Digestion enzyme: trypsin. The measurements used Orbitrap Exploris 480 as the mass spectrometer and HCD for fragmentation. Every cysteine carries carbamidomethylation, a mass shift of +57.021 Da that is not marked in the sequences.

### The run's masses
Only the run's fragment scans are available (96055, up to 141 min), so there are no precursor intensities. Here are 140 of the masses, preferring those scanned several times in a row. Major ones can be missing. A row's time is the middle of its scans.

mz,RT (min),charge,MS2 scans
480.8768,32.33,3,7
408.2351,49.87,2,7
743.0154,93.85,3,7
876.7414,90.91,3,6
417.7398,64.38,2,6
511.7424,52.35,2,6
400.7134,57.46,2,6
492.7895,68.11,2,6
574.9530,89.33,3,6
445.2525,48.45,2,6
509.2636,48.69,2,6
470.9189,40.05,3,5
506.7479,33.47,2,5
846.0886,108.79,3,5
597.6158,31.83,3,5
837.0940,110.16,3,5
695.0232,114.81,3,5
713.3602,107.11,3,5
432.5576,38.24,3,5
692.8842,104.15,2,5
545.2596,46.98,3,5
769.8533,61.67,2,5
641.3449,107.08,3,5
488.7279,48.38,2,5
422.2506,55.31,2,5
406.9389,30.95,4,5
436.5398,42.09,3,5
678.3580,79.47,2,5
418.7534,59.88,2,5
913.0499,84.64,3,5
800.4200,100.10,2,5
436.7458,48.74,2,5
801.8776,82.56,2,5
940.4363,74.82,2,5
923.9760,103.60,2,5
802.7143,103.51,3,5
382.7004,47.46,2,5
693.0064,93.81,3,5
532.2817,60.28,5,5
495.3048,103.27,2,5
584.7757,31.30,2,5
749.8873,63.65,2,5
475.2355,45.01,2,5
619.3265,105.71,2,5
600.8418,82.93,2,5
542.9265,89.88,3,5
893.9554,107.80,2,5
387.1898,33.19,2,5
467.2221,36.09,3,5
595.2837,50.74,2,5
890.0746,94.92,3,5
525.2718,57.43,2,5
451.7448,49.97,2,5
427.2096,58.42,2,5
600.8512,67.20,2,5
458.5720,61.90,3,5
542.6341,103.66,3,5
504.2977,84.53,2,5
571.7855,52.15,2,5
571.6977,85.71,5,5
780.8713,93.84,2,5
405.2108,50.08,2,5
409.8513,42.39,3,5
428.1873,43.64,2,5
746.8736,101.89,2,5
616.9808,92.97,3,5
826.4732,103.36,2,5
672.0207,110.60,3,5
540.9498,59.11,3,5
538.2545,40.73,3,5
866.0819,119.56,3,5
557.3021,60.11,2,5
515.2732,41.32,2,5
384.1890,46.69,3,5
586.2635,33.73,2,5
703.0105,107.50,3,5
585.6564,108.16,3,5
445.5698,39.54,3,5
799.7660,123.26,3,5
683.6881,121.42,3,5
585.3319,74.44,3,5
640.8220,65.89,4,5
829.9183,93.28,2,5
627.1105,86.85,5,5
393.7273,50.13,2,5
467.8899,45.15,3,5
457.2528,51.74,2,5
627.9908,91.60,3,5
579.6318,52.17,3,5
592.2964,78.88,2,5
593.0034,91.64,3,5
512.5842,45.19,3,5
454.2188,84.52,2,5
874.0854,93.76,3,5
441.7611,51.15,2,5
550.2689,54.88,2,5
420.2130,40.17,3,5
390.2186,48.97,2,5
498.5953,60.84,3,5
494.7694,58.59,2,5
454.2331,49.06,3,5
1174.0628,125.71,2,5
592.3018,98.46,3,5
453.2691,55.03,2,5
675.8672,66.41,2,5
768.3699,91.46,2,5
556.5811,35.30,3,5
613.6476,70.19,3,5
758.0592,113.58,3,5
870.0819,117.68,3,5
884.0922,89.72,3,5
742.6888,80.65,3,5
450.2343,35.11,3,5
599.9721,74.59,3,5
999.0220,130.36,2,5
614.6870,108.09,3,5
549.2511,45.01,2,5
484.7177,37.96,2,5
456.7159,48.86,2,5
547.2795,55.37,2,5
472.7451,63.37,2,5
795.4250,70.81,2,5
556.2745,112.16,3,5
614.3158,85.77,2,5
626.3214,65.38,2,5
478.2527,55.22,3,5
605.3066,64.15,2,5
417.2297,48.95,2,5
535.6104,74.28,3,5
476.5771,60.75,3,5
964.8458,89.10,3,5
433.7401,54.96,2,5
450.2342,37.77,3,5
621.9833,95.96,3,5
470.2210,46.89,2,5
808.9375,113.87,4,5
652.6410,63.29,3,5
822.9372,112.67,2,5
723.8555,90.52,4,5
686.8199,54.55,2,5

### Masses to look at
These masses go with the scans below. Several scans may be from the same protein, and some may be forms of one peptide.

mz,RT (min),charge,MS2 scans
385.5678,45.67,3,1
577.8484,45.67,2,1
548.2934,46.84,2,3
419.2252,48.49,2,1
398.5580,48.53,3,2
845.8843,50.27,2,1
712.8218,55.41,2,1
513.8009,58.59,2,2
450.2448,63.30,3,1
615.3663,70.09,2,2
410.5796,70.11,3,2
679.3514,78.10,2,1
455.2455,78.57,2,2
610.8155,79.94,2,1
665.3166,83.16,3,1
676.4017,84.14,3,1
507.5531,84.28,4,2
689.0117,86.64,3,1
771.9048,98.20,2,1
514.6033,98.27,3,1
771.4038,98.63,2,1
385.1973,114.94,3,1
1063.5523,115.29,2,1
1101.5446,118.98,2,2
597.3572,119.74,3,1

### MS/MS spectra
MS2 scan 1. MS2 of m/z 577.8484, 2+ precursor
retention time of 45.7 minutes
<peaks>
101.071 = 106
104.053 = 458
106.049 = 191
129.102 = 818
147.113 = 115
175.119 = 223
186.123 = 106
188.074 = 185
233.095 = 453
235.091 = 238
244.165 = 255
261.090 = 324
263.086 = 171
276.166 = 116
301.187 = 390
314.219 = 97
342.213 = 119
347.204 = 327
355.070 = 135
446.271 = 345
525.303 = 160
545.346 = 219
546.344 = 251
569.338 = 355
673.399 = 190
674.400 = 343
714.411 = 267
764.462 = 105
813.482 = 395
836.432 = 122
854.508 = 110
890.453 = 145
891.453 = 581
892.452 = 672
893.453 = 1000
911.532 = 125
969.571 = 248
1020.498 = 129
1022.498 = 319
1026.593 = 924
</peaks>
Peak identities: 147.113 is y1+ +K; 244.165 is y2+ +P; 301.187 is y3+ +G; 714.411 is y7+; 813.482 is y8+ +V; 969.571 is y10+ +GV; 1026.593 is y11+ +G; 186.123 is b2+ +KG; 342.213 is b4+ +GV; 854.508 is b9+; 911.532 is b10+ +G; 129.102 is y1-H2O+; 314.219 is a4+; 569.338 is precursor-NH3++
Plausible peptides:
- KGGVVNVTVGPK	0.99

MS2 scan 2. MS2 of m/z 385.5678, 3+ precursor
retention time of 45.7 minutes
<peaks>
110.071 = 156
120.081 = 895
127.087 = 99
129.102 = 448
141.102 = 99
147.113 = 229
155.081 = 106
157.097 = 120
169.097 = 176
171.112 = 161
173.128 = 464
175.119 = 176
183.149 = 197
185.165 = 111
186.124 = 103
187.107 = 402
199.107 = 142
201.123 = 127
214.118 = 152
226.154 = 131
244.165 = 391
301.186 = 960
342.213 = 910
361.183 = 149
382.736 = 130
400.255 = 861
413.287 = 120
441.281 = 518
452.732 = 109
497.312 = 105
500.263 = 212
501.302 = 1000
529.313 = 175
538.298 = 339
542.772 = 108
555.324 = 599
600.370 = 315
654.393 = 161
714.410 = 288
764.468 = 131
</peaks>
The same neutral mass as scan 1, at another charge and at about the same time. Recurring here: that scan's b2+, b4+, y1+, y2+, y3+ and y7+.
Peak identities: 147.113 is y1+ +K; 244.165 is y2+ +P; 301.186 is y3+ +G; 400.255 is y4+ +V; 501.302 is y5+ +T; 600.370 is y6+ +V; 714.410 is y7+ +N; 186.124 is b2+ +KG; 342.213 is b4+ +GV; 441.281 is b5+ +V; 555.324 is b6+ +N; 654.393 is b7+ +V; 129.102 is y1-H2O+; 226.154 is y2-H2O+; 169.097 is b2-NH3+; 538.298 is b6-NH3+; 413.287 is a5+; 127.087 is int GP-CO; 155.081 is int GP; 157.097 is int GV; 173.128 is int VT-CO; 201.123 is int VT; 214.118 is int VN
Plausible peptides:
- KGGVVNVTVGPK	0.99

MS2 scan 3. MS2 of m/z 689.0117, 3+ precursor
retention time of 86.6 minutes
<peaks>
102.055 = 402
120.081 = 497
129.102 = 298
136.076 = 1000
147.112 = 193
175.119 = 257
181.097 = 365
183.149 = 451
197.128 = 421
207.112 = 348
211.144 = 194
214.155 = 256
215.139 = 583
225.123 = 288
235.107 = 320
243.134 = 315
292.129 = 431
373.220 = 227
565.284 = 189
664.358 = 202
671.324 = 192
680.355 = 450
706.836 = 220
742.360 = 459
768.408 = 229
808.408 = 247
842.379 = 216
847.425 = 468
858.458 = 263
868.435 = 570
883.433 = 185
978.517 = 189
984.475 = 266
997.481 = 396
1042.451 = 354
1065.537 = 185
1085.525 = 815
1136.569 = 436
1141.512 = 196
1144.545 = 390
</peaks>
Peak identities: 175.119 is y1+ +R; 842.379 is y7+; 1042.451 is y9+ +AE; 1141.512 is y10+ +V; 671.324 is y12++ +SL; 706.836 is y13++ +A; 742.360 is y14++ +A; 847.425 is y16++ +PI; 243.134 is b2+ +EL; 225.123 is b2-H2O+; 808.408 is b16-H2O++; 102.055 is a1+; 215.139 is a2+
Plausible peptides:
- ELEPIAASLVAEHASDEQR	0.99
Likely also present: AYFEGFVSETTK (2+, m/z 689.83): 147.112 is y1+; 235.107 is b2+; 565.284 is y5+; 868.435 is y8+; 997.481 is y9+; 1144.545 is y10+

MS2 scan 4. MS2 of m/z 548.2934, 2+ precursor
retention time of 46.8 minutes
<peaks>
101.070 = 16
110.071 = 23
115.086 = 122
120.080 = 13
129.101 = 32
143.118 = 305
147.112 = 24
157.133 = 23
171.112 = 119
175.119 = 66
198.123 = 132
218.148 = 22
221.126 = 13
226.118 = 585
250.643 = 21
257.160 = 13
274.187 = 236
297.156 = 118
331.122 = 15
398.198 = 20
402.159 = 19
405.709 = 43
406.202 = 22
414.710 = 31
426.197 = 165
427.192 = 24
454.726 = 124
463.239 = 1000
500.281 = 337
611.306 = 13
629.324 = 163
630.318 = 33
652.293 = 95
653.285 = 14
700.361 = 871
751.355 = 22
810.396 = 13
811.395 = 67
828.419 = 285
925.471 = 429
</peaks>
Peak identities: 175.119 is y1+ +R; 274.187 is y2+ +V; 500.281 is y4+ +PE; 629.324 is y5+ +E; 700.361 is y6+ +A; 828.419 is y7+ +Q; 414.710 is y7++; 925.471 is y8+ +P; 463.239 is y8++; 171.112 is b2+ +AV; 257.160 is y2-NH3+; 811.395 is y7-NH3+; 405.709 is y7-H2O++; 406.202 is y7-NH3++; 454.726 is y8-NH3++; 143.118 is a2+; 198.123 is int PQ-CO; 226.118 is int PQ; 297.156 is int PQA; 426.197 is int PQAE; 652.293 is int PQAEPE; 101.070 is imm Q
Plausible peptides:
- AVPQAEPEVR	0.99

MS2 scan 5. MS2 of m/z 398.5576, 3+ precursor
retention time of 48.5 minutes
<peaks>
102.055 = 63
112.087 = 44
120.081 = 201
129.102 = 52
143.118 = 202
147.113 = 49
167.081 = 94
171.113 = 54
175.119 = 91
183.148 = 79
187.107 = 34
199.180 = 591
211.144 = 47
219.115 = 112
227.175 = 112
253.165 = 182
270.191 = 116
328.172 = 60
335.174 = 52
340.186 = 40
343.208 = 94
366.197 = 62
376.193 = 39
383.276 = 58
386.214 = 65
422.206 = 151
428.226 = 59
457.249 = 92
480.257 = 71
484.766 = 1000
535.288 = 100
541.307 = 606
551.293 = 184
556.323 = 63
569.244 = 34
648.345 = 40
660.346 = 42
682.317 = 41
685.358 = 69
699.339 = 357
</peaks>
Peak identities: nothing assigned
Plausible peptides: no peptide assigned

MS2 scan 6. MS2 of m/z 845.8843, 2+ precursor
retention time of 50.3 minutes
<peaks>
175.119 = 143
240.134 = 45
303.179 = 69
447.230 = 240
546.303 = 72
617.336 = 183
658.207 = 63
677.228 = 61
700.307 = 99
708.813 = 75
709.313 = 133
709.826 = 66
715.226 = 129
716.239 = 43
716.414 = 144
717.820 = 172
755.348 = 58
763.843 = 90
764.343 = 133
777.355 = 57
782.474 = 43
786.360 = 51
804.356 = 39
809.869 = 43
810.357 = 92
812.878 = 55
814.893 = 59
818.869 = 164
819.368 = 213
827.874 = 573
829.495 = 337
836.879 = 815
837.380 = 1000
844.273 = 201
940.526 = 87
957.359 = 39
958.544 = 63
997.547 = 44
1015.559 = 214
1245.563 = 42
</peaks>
Peak identities: nothing assigned
Plausible peptides: no peptide assigned

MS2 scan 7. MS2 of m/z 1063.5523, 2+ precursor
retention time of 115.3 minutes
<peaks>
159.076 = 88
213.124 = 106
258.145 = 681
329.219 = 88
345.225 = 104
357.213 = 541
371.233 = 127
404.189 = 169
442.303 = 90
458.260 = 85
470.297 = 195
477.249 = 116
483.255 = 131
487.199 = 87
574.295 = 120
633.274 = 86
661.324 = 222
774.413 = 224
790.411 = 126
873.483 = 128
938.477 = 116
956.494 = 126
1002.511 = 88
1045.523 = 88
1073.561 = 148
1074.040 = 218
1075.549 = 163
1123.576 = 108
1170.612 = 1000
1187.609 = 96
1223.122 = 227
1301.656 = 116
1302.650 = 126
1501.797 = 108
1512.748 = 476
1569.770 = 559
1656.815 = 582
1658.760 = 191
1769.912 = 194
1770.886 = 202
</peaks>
Peak identities: 404.189 is y3+ +NDR; 574.295 is y5+ +GI; 661.324 is y6+ +S; 774.413 is y7+ +L; 873.483 is y8+ +V; 1002.511 is y9+ +E; 1073.561 is y10+ +A; 1170.612 is y11+ +P; 1301.656 is y12+ +M; 1512.748 is y14+ +PN; 1569.770 is y15+ +G; 1656.815 is y16+ +S; 159.076 is b2+ +SA; 258.145 is b3+ +V; 357.213 is b4+ +V; 470.297 is b5+ +L; 956.494 is b10+; 938.477 is b10-H2O+; 329.219 is a4+; 442.303 is a5+; 1302.650 is y12+ isotope
Plausible peptides:
- SAVVLSGPNMPAEVLSGINDR	0.75
- SAVVLSGPNMPADLLSGINDR	0.25
More than one sequence is compatible with the scan.

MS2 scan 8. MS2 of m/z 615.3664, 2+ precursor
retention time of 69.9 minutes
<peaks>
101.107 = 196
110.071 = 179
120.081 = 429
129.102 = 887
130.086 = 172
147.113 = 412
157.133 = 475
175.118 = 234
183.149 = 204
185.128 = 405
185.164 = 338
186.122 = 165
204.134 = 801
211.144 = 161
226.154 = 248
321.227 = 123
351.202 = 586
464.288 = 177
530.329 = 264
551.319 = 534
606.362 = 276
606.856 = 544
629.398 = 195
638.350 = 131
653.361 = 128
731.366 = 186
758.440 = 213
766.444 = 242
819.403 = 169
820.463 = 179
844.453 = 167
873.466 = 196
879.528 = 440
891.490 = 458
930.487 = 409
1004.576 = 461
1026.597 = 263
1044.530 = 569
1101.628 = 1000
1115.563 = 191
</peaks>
Peak identities: 147.113 is y1+ +K; 204.134 is y2+ +G; 351.202 is y3+ +F; 464.288 is y4+ +L; 891.490 is y8+; 1004.576 is y9+ +L; 1101.628 is y10+ +P; 551.319 is y10++; 226.154 is b2+ +KP; 653.361 is b6+; 766.444 is b7+ +I; 879.528 is b8+ +L; 1026.597 is b9+ +F; 129.102 is y1-H2O+; 130.086 is y1-NH3+; 186.122 is y2-H2O+; 321.227 is b3-H2O+; 101.107 is a1+; 606.362 is precursor-H2O++; 606.856 is precursor-NH3++; 183.149 is int PL-CO; 211.144 is int PL; 638.350 is int PLANEI; 120.081 is imm F
Plausible peptides:
- KPLANEILFGK	0.99
Likely also present: LANGDEVEIIR (2+, m/z 614.83): 175.118 is y1+; 185.128 is b2+; 530.329 is y4+; 629.398 is y5+; 758.440 is y6+; 873.466 is y7+; 930.487 is y8+; 1044.530 is y9+; 1115.563 is y10+

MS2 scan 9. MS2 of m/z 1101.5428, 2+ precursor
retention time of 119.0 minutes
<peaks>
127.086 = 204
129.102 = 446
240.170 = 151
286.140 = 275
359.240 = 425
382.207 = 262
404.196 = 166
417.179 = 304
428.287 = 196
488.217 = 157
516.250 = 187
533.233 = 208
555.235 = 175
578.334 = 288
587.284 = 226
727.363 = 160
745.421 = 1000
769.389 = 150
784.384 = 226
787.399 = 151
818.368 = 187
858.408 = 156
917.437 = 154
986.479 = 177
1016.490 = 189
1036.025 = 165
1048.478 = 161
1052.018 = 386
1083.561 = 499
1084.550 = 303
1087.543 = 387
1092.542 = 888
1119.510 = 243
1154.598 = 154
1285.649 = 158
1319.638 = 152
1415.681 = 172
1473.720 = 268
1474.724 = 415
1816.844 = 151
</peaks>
Peak identities: nothing assigned
Plausible peptides: none found

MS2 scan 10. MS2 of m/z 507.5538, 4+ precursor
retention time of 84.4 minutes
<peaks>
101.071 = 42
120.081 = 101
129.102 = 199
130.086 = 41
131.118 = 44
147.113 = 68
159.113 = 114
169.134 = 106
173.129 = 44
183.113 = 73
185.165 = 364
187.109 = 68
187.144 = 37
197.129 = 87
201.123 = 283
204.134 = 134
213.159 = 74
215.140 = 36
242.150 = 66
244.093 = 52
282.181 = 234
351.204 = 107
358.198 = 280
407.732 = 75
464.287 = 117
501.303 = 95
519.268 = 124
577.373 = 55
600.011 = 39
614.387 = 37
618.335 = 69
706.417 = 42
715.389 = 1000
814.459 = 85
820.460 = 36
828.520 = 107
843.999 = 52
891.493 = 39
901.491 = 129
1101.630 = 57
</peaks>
Compared with scan 8, this peptide measures about 797.47 Da heavier. Recurring here: scan 8's y1+, y2+, y3+, y4+, y8+ and y10+.
Peak identities: 147.113 is y1+ +K; 204.134 is y2+ +G; 351.204 is y3+ +F; 464.287 is y4+ +L; 577.373 is y5+ +I; 706.417 is y6+ +E; 820.460 is y7+ +N; 891.493 is y8+ +A; 1101.630 is y10+ +PL; 843.999 is y15++; 213.159 is b2+ +VI; 129.102 is y1-H2O+; 130.086 is y1-NH3+; 187.109 is y2-NH3+; 185.165 is a2+; 282.181 is int PLA; 101.071 is imm Q; 120.081 is imm F
Plausible peptides:
- VIQDTIKKPLANEILFGK	0.99
Likely also present: ISVPVTWGR (2+, m/z 507.79): 201.123 is b2+; 519.268 is y4+; 618.335 is y5+; 715.389 is y6+; 814.459 is y7+; 901.491 is y8+

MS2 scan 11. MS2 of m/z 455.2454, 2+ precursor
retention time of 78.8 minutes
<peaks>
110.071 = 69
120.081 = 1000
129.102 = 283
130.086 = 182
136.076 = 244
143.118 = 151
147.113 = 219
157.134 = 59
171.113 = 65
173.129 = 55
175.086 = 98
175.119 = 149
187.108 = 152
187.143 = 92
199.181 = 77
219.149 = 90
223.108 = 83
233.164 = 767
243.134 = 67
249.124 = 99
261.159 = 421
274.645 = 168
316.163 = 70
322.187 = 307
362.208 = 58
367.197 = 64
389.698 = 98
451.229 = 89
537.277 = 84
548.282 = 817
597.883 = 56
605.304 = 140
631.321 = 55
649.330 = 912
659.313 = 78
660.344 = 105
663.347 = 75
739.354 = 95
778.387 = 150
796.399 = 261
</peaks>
Peak identities: 175.119 is y1+ +R; 322.187 is y2+ +F; 451.229 is y3+ +E; 548.282 is y4+ +P; 274.645 is y4++; 649.330 is y5+ +T; 796.399 is y6+ +F; 261.159 is b2+ +LF; 362.208 is b3+ +T; 631.321 is y5-H2O+; 316.163 is y5-H2O++; 778.387 is y6-H2O+; 389.698 is y6-H2O++; 233.164 is a2+; 249.124 is int FT; 120.081 is imm F
Plausible peptides:
- LFTPEFR	0.80
- IFTPEFR	0.20
I/L variants: identical fragment masses.

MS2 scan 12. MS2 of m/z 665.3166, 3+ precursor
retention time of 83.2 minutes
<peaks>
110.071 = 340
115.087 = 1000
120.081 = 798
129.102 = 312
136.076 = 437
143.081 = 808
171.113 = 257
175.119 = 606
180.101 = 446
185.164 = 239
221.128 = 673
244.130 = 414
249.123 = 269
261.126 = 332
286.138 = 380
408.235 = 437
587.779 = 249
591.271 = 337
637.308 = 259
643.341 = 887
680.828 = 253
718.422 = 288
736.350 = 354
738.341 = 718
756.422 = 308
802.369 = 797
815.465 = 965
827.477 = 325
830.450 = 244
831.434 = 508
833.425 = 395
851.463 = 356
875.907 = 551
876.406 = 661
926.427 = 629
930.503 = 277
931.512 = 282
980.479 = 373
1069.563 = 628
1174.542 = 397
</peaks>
Peak identities: 175.119 is y1+ +R; 591.271 is y5+; 738.341 is y6+ +F; 980.479 is y8+ +EI; 1174.542 is y10+ +GH; 587.779 is y10++; 637.308 is y11++ +V; 680.828 is y12++ +S; 802.369 is y14++ +DQ; 875.907 is y15++ +F; 926.427 is y16++ +T; 143.081 is b2+ +AA; 244.130 is b3+ +T; 833.425 is y7-H2O+; 736.350 is y13-NH3++; 115.087 is a2+; 221.128 is int TF-CO; 249.123 is int TF; 110.071 is imm H; 120.081 is imm F; 876.406 is y15++ isotope
Plausible peptides:
- AATFDQSVGHEIFSEAER	0.99

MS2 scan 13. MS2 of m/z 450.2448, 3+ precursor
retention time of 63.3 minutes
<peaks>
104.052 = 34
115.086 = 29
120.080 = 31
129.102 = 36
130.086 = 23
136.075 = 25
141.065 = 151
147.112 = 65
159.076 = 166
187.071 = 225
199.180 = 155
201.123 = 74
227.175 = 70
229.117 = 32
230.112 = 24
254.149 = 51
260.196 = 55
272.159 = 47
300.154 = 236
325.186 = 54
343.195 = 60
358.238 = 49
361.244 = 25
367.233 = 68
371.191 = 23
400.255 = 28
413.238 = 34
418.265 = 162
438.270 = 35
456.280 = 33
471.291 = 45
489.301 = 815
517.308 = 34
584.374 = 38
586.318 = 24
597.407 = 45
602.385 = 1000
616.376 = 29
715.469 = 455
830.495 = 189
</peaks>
Peak identities: 147.112 is y1+ +K; 361.244 is y3+ +LT; 418.265 is y4+ +G; 489.301 is y5+ +A; 227.175 is b2+ +IL; 129.102 is y1-H2O+; 130.086 is y1-NH3+; 400.255 is y4-H2O+; 201.123 is y4-NH3++; 471.291 is y5-H2O+; 199.180 is a2+; 254.149 is int GLT-H2O; 272.159 is int GLT; 343.195 is int AGLT; 371.191 is int EAGL; 104.052 is imm M
Plausible peptides:
- ILDKMEEAGLTK with an M+1 precursor	0.90

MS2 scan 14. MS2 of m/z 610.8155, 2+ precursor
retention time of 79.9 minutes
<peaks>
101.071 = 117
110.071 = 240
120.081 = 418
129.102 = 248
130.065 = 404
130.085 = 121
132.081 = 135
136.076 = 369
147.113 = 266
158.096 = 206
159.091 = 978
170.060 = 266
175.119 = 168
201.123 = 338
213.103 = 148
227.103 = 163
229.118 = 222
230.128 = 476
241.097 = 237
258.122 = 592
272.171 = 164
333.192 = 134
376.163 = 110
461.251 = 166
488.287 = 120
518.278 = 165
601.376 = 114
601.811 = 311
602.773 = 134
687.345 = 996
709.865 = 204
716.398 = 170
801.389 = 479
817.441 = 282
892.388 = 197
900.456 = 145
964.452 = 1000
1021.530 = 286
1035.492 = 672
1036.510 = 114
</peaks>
Peak identities: 175.119 is y1+ +R; 488.287 is y4+ +VVD; 601.376 is y5+ +I; 716.398 is y6+ +D; 817.441 is y7+ +T; 1021.530 is y9+ +GF; 101.071 is a1+; 601.811 is precursor-H2O++; 120.081 is imm F
Plausible peptides:
- QAGFTDIVVDR	0.99
Likely also present: WAYNPEGAWK (2+, m/z 611.29): 147.113 is y1+; 258.122 is b2+; 333.192 is y2+; 461.251 is y4+; 687.345 is y6+; 801.389 is y7+; 964.452 is y8+; 1035.492 is y9+

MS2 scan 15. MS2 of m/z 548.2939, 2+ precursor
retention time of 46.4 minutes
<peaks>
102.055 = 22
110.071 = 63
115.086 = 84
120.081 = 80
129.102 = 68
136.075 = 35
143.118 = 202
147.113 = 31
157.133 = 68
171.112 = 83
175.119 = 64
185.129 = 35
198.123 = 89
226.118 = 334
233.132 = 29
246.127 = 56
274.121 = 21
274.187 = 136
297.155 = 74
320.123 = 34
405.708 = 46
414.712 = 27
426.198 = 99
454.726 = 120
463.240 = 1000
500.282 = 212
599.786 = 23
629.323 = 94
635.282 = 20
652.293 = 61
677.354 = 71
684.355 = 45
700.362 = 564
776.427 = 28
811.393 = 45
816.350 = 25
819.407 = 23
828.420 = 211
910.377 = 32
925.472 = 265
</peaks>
The same precursor as scan 4 and at about the same time. The peaks in common include scan 4's y2+, y4+, y5+, y6+, y7+, y7++, y8+ and y8++.
Peak identities: 175.119 is y1+ +R; 274.187 is y2+ +V; 500.282 is y4+ +PE; 629.323 is y5+ +E; 700.362 is y6+ +A; 828.420 is y7+ +Q; 414.712 is y7++; 925.472 is y8+ +P; 463.240 is y8++; 171.112 is b2+ +AV; 811.393 is y7-NH3+; 405.708 is y7-H2O++; 454.726 is y8-NH3++; 143.118 is a2+; 198.123 is int PQ-CO; 226.118 is int PQ; 297.155 is int PQA; 426.198 is int PQAE; 652.293 is int PQAEPE; 102.055 is imm E
Plausible peptides:
- AVPQAEPEVR	0.99

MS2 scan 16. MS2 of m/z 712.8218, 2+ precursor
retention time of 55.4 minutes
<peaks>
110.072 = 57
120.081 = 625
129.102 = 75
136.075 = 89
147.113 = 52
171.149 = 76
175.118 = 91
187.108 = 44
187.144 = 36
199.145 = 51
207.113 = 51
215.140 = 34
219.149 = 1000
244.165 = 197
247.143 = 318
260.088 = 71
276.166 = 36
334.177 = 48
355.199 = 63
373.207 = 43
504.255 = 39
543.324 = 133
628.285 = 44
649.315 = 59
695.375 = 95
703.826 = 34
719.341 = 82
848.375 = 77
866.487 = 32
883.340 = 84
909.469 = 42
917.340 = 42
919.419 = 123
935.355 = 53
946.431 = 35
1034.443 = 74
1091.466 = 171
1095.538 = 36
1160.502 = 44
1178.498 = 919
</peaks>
Peak identities: 147.113 is y1+ +K; 244.165 is y2+ +P; 373.207 is y3+ +E; 504.255 is y4+ +M; 719.341 is y6+ +NT; 848.375 is y7+ +E; 919.419 is y8+ +A; 1034.443 is y9+ +D; 1091.466 is y10+ +G; 1178.498 is y11+ +S; 247.143 is b2+ +FV; 334.177 is b3+ +S; 129.102 is y1-H2O+; 355.199 is y3-H2O+; 1160.502 is y11-H2O+; 219.149 is a2+; 703.826 is precursor-H2O++; 187.108 is int VS; 260.088 is int SGD; 120.081 is imm F
Plausible peptides:
- FVSGDAENTMEPK	0.99

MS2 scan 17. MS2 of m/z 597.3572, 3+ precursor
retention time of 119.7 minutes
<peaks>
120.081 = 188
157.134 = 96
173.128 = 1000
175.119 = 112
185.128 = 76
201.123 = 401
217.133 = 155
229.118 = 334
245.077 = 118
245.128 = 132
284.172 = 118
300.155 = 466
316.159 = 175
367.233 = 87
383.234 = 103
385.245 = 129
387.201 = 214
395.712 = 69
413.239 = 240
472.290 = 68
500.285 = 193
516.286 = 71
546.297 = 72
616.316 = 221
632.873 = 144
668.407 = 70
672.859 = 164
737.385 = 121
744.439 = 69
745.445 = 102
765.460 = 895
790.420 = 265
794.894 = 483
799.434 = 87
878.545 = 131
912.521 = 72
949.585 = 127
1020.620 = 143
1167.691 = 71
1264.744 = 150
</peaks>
Peak identities: 284.172 is y2+ +HK; 668.407 is y6+; 765.460 is y7+ +P; 383.234 is y7++; 878.545 is y8+ +L; 949.585 is y9+ +A; 1020.620 is y10+ +A; 1167.691 is y11+ +F; 1264.744 is y12+ +P; 632.873 is y12++; 229.118 is b2+ +LD; 300.155 is b3+ +A; 413.239 is b4+ +I; 912.521 is b9+; 201.123 is a2+; 385.245 is a4+; 157.134 is int AI-CO; 185.128 is int AI; 217.133 is int PF-CO; 245.128 is int PF; 387.201 is int PFAA; 500.285 is int PFAAL; 120.081 is imm F
Plausible peptides:
- LDAIIPFAALPTAVIHK	0.99

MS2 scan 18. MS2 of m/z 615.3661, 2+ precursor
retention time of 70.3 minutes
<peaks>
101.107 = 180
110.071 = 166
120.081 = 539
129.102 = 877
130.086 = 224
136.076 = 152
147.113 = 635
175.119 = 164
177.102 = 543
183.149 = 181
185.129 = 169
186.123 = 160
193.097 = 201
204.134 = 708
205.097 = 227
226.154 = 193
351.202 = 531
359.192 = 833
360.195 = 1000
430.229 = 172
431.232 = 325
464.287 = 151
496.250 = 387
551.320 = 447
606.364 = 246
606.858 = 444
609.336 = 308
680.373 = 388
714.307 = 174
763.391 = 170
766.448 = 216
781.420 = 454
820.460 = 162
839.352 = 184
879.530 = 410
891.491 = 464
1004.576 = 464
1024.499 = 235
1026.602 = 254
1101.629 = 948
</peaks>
Same precursor as scan 8 and at about the same time. Shared peaks include scan 8's y1+, y2+, y3+, y4+, y8+, y9+, y10+ and y10++.
Peak identities: 147.113 is y1+ +K; 204.134 is y2+ +G; 351.202 is y3+ +F; 464.287 is y4+ +L; 820.460 is y7+ +NEI; 891.491 is y8+ +A; 1004.576 is y9+ +L; 1101.629 is y10+ +P; 551.320 is y10++; 226.154 is b2+ +KP; 766.448 is b7+; 879.530 is b8+ +L; 1026.602 is b9+ +F; 129.102 is y1-H2O+; 130.086 is y1-NH3+; 186.123 is y2-H2O+; 101.107 is a1+; 606.364 is precursor-H2O++; 606.858 is precursor-NH3++; 177.102 is int FG-CO; 185.129 is int LA; 205.097 is int FG; 120.081 is imm F
Plausible peptides:
- KPLANEILFGK	0.99

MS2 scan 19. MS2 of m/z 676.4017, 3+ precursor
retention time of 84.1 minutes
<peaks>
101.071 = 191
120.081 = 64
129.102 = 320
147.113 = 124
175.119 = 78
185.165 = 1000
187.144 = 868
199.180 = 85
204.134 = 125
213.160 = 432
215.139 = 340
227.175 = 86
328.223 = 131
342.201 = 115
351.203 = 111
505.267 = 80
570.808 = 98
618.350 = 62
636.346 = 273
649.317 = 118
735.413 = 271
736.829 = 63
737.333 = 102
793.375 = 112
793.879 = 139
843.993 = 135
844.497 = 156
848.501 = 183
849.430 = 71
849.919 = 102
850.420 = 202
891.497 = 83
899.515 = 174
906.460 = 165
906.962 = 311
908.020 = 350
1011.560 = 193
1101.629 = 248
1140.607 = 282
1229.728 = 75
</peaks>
The same neutral mass as scan 10, in a different charge state and at about the same time. Shared peaks include scan 10's b2+, y1+, y2+, y3+, y8+, y10+ and y15++.
Peak identities: 147.113 is y1+ +K; 204.134 is y2+ +G; 351.203 is y3+ +F; 891.497 is y8+; 1101.629 is y10+ +PL; 1229.728 is y11+ +K; 843.993 is y15++; 908.020 is y16++ +Q; 213.160 is b2+ +VI; 129.102 is y1-H2O+; 899.515 is y16-NH3++; 185.165 is a2+; 101.071 is imm Q; 120.081 is imm F; 844.497 is y15++ isotope
Plausible peptides:
- VIQDTIKKPLANEILFGK	0.90
Likely also present: LVEYLVGEFKR (2+, m/z 676.88): 175.119 is y1+; 342.201 is b3+; 505.267 is b4+; 618.350 is b5+; 636.346 is y5+; 735.413 is y6+; 848.501 is y7+; 1011.560 is y8+; 1140.607 is y9+

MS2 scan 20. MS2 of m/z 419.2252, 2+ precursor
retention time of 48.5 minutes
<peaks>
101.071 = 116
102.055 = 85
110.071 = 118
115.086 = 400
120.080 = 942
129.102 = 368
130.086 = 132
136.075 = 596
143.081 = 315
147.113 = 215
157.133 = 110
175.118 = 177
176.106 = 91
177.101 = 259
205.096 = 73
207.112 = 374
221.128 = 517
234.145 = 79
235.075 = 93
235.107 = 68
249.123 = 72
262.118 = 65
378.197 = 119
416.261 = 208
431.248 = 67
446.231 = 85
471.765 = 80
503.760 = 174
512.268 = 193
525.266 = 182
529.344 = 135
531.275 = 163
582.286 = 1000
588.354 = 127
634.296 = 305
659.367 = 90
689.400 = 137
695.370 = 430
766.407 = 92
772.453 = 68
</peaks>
Peak identities: 147.113 is y1+ +K; 234.145 is y2+ +S; 378.197 is y4+ +GS; 525.266 is y5+ +F; 582.286 is y6+ +G; 695.370 is y7+ +I; 766.407 is y8+ +A; 143.081 is b2+ +AA; 129.102 is y1-H2O+; 130.086 is y1-NH3+; 115.086 is a2+; 177.101 is int GF-CO; 205.096 is int GF; 262.118 is int GFG; 120.080 is imm F
Plausible peptides:
- AAIGFGSSK	0.99

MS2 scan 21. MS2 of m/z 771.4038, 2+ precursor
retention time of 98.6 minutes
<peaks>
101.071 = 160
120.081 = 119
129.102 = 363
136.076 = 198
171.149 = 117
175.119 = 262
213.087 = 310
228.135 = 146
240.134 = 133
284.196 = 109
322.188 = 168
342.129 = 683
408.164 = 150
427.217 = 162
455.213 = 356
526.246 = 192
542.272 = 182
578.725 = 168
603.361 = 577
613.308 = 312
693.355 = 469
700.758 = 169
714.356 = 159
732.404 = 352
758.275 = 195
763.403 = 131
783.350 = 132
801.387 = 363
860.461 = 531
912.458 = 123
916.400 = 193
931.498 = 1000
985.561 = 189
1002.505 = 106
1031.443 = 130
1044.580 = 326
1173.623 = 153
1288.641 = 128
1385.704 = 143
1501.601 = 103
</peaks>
Peak identities: 175.119 is y1+ +R; 322.188 is y2+ +F; 603.361 is y5+ +PAI; 732.404 is y6+ +E; 860.461 is y7+ +Q; 931.498 is y8+ +A; 1044.580 is y9+ +I; 1173.623 is y10+ +E; 1288.641 is y11+ +D; 1385.704 is y12+ +P; 693.355 is y12++; 129.102 is a2+; 213.087 is int PD; 342.129 is int PDE; 455.213 is int PDEI; 526.246 is int PDEIA; 101.071 is imm Q; 120.081 is imm F
Plausible peptides:
- GVPDEIAQEPAIFR	0.99

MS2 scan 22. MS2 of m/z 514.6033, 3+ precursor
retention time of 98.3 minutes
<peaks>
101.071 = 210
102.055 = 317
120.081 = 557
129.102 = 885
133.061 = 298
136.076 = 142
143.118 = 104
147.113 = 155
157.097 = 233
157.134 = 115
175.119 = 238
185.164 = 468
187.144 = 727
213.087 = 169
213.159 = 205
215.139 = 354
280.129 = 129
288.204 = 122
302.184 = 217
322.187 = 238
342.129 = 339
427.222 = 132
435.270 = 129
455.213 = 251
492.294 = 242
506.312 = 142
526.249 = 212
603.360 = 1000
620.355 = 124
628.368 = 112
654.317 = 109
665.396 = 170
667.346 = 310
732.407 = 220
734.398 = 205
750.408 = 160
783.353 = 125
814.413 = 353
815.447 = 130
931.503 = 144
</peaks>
Peak identities: 175.119 is y1+ +R; 322.187 is y2+ +F; 435.270 is y3+ +I; 506.312 is y4+ +A; 603.360 is y5+ +P; 302.184 is y5++; 732.407 is y6+ +E; 931.503 is y8+ +AQ; 143.118 is a2+; 342.129 is int PDE; 455.213 is int IPDE; 101.071 is imm Q; 102.055 is imm E; 120.081 is imm F
Plausible peptides:
- GIPDEVAQEPAIFR	0.70
- GVPDEIAQEPAIFR	0.20
More than one sequence is compatible with the scan.

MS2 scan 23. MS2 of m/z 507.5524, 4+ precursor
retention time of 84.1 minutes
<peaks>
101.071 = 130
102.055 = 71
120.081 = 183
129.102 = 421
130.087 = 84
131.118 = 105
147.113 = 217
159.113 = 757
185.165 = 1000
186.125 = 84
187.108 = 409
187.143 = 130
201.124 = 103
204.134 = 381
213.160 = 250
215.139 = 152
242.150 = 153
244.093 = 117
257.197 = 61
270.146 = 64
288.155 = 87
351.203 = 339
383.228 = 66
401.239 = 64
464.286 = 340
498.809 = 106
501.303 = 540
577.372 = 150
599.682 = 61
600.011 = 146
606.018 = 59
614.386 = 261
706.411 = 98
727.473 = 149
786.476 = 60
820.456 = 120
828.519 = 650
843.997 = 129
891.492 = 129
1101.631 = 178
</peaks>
The same neutral mass as scan 19, at another charge and at about the same time. Shared peaks include that scan's b2+, y1+, y2+, y3+, y8+, y10+ and y15++.
Peak identities: 147.113 is y1+ +K; 204.134 is y2+ +G; 351.203 is y3+ +F; 464.286 is y4+ +L; 577.372 is y5+ +I; 706.411 is y6+ +E; 820.456 is y7+ +N; 891.492 is y8+ +A; 1101.631 is y10+ +PL; 786.476 is y14++; 843.997 is y15++ +D; 213.160 is b2+ +VI; 129.102 is y1-H2O+; 130.087 is y1-NH3+; 186.125 is y2-H2O+; 187.108 is y2-NH3+; 185.165 is a2+; 187.143 is int TI-CO; 215.139 is int TI; 242.150 is int IQ; 244.093 is int QD; 257.197 is int KK; 101.071 is imm Q; 102.055 is imm E; 120.081 is imm F
Plausible peptides:
- VIQDTIKKPLANEILFGK	0.99
Likely also present: SVTLIPLSGK (2+, m/z 507.81): 288.155 is b3+; 401.239 is b4+; 501.303 is y5+; 614.386 is y6+; 727.473 is y7+; 828.519 is y8+

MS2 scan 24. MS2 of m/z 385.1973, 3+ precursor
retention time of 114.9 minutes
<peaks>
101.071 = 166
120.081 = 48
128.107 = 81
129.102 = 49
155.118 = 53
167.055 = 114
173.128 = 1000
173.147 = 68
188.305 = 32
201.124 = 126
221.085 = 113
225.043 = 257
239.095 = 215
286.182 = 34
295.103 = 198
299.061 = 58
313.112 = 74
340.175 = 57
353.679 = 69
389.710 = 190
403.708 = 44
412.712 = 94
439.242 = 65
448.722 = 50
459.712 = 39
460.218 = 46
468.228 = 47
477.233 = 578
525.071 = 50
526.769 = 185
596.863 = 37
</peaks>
Peak identities: nothing assigned
Plausible peptides: unknown

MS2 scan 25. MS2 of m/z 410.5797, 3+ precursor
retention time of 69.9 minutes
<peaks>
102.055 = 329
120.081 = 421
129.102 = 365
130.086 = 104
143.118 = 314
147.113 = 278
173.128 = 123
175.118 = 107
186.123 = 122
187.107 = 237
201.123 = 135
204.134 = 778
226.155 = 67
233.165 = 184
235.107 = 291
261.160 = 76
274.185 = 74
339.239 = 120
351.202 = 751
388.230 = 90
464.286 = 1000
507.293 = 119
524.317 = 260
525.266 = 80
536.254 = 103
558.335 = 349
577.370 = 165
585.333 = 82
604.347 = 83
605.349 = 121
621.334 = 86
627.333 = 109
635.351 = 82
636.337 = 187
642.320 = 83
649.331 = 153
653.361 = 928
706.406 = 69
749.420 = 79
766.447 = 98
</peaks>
Same neutral mass as scan 18, at another charge and at about the same time. Shared peaks include that scan's b2+, b7+, y1+, y2+, y3+ and y4+.
Peak identities: 147.113 is y1+ +K; 204.134 is y2+ +G; 351.202 is y3+ +F; 464.286 is y4+ +L; 577.370 is y5+ +I; 706.406 is y6+ +E; 226.155 is b2+ +KP; 339.239 is b3+ +L; 524.317 is b5+ +AN; 653.361 is b6+ +E; 766.447 is b7+ +I; 129.102 is y1-H2O+; 130.086 is y1-NH3+; 186.123 is y2-H2O+; 187.107 is y2-NH3+; 507.293 is b5-NH3+; 635.351 is b6-H2O+; 636.337 is b6-NH3+; 749.420 is b7-NH3+; 233.165 is int LF-CO; 261.160 is int LF; 525.266 is int PLANE; 102.055 is imm E; 120.081 is imm F
Plausible peptides:
- KPLANEILFGK	0.99

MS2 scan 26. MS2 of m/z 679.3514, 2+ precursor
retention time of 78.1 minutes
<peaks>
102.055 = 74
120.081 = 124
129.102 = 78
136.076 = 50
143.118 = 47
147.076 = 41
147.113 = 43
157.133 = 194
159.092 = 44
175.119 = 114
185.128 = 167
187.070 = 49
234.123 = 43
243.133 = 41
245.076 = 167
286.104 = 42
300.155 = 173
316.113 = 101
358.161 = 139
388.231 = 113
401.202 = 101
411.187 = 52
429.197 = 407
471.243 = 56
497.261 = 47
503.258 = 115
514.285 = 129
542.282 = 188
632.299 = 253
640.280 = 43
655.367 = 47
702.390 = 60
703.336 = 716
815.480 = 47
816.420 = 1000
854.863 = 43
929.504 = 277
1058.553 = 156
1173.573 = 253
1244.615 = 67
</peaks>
Peak identities: 175.119 is y1+ +R; 388.231 is y4+ +AAA; 503.258 is y5+ +D; 632.299 is y6+ +E; 703.336 is y7+ +A; 816.420 is y8+ +L; 929.504 is y9+ +I; 1058.553 is y10+ +E; 1173.573 is y11+ +D; 1244.615 is y12+ +A; 185.128 is b2+ +LA; 300.155 is b3+ +D; 429.197 is b4+ +E; 542.282 is b5+ +I; 655.367 is b6+ +L; 411.187 is b4-H2O+; 157.133 is a2+; 401.202 is a4+; 514.285 is a5+; 187.070 is int AD; 243.133 is int EI; 245.076 is int DE; 316.113 is int ADE; 358.161 is int DEI; 471.243 is int DEIL; 102.055 is imm E
Plausible peptides:
- LADEILAEDAAAR	0.99

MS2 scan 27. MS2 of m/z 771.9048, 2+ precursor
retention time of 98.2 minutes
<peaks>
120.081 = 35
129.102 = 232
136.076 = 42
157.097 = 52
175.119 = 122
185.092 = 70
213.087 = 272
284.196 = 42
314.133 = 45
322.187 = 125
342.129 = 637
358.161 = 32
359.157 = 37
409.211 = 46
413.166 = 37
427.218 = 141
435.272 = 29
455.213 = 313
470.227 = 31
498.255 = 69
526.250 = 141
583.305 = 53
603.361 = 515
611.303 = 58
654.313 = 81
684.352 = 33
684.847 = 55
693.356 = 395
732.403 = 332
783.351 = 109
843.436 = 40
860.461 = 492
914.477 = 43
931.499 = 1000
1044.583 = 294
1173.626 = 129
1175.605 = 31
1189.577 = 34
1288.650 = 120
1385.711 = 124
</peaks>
Peak identities: 175.119 is y1+ +R; 322.187 is y2+ +F; 435.272 is y3+ +I; 603.361 is y5+ +PA; 732.403 is y6+ +E; 860.461 is y7+ +Q; 931.499 is y8+ +A; 1044.583 is y9+ +I; 1173.626 is y10+ +E; 1288.650 is y11+ +D; 1385.711 is y12+ +P; 693.356 is y12++; 157.097 is b2+ +GV; 611.303 is b6+; 843.436 is y7-NH3+; 914.477 is y8-NH3+; 684.352 is y12-H2O++; 684.847 is y12-NH3++; 129.102 is a2+; 583.305 is a6+; 185.092 is int PD-CO; 213.087 is int PD; 342.129 is int PDE; 358.161 is int DEI; 455.213 is int PDEI; 526.250 is int PDEIA; 654.313 is int PDEIAQ; 120.081 is imm F
Plausible peptides:
- GVPDEIAQEPAIFR with an M+1 precursor	0.99

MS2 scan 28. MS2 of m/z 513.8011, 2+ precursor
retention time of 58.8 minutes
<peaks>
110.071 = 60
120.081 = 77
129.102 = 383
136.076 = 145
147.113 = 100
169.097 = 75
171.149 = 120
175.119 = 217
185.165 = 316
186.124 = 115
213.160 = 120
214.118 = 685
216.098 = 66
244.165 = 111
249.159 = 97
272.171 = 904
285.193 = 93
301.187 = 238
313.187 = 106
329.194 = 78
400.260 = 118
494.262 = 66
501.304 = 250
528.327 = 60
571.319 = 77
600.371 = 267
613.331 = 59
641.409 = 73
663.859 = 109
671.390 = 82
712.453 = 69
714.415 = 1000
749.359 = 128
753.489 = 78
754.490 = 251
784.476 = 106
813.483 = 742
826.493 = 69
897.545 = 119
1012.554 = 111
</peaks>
Against scan 2, this peptide measures about 128.09 Da lighter. Recurring here: scan 2's y1+, y2+, y3+, y4+, y5+, y6+ and y7+. Moved by the same mass: scan 2's b4+ to 214.118 (b3+ here), b5+ to 313.187 (b4+ here).
Peak identities: 147.113 is y1+ +K; 244.165 is y2+ +P; 301.187 is y3+ +G; 400.260 is y4+ +V; 501.304 is y5+ +T; 600.371 is y6+ +V; 714.415 is y7+ +N; 813.483 is y8+ +V; 214.118 is b3+ +GGV; 313.187 is b4+ +V; 129.102 is y1-H2O+; 186.124 is a3+; 285.193 is a4+
Plausible peptides:
- GGVVNVTVGPK	0.99
Likely also present: VLTGGVDANALQRPK (3+, m/z 513.63): 213.160 is b2+; 528.327 is y4+; 641.409 is y5+; 826.493 is y7+; 1012.554 is y9+

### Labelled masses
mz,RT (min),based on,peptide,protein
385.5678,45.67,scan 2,KGGVVNVTVGPK,clpA
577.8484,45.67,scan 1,KGGVVNVTVGPK,clpA
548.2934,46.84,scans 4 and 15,AVPQAEPEVR,clpA
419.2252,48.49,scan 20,AAIGFGSSK,clpA
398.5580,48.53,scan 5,unlabelled,-
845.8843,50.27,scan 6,unlabelled,-
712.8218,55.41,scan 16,FVSGDAENTMEPK,Ubiquinone/menaquinone biosynthesis methyltransferase (Q1MFS2)
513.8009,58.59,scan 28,GGVVNVTVGPK,clpA
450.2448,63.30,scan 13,ILDKMEEAGLTK with an M+1 precursor,-
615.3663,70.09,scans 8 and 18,KPLANEILFGK,clpA
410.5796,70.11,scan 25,KPLANEILFGK,clpA
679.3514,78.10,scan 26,LADEILAEDAAAR,Hypothetical exported protein (Q1MG71)
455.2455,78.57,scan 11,LFTPEFR (I or L uncertain),clpA
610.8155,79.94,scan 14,QAGFTDIVVDR,Ubiquinone/menaquinone biosynthesis methyltransferase (Q1MFS2)
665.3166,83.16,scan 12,AATFDQSVGHEIFSEAER,Ubiquinone/menaquinone biosynthesis methyltransferase (Q1MFS2)
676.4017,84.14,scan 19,VIQDTIKKPLANEILFGK,clpA
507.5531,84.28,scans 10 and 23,VIQDTIKKPLANEILFGK,clpA
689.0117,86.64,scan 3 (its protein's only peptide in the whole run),ELEPIAASLVAEHASDEQR,GntR family transcriptional regulator (Q1MGR1) (rests on one peptide)
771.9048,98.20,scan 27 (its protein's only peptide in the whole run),GVPDEIAQEPAIFR with an M+1 precursor,Transmembrane cytochrome b562 (Q1MAX1) (rests on one peptide)
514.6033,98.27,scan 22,GIPDEVAQEPAIFR (uncertain),-
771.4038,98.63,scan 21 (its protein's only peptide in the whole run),GVPDEIAQEPAIFR,Transmembrane cytochrome b562 (Q1MAX1) (rests on one peptide)
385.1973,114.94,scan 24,unlabelled,-
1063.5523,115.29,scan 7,SAVVLSGPNMPAEVLSGINDR (uncertain),"Hypothetical exported protein (Q1MG71), if the peptide is right"
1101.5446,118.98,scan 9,unlabelled,-
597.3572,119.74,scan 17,LDAIIPFAALPTAVIHK,clpA

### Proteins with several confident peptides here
- Scans 1, 2, 4, 8, 10, 11, 15, 17, 18, 19, 20, 23, 25 and 28: 8 peptides of ATP-dependent Clp protease ATP-binding subunit (clpA, Q1MH62, Rhizobium johnstonii). These scans cover residues 631-639, 651-657, 660-676, 723-740, 743-754 and 805-814 of its 830 residues.
- Scans 12, 14 and 16: 3 peptides of Ubiquinone/menaquinone biosynthesis methyltransferase (RL2712, Q1MFS2, Rhizobium johnstonii). These scans cover residues 19-36, 102-114 and 213-223 of its 258 residues.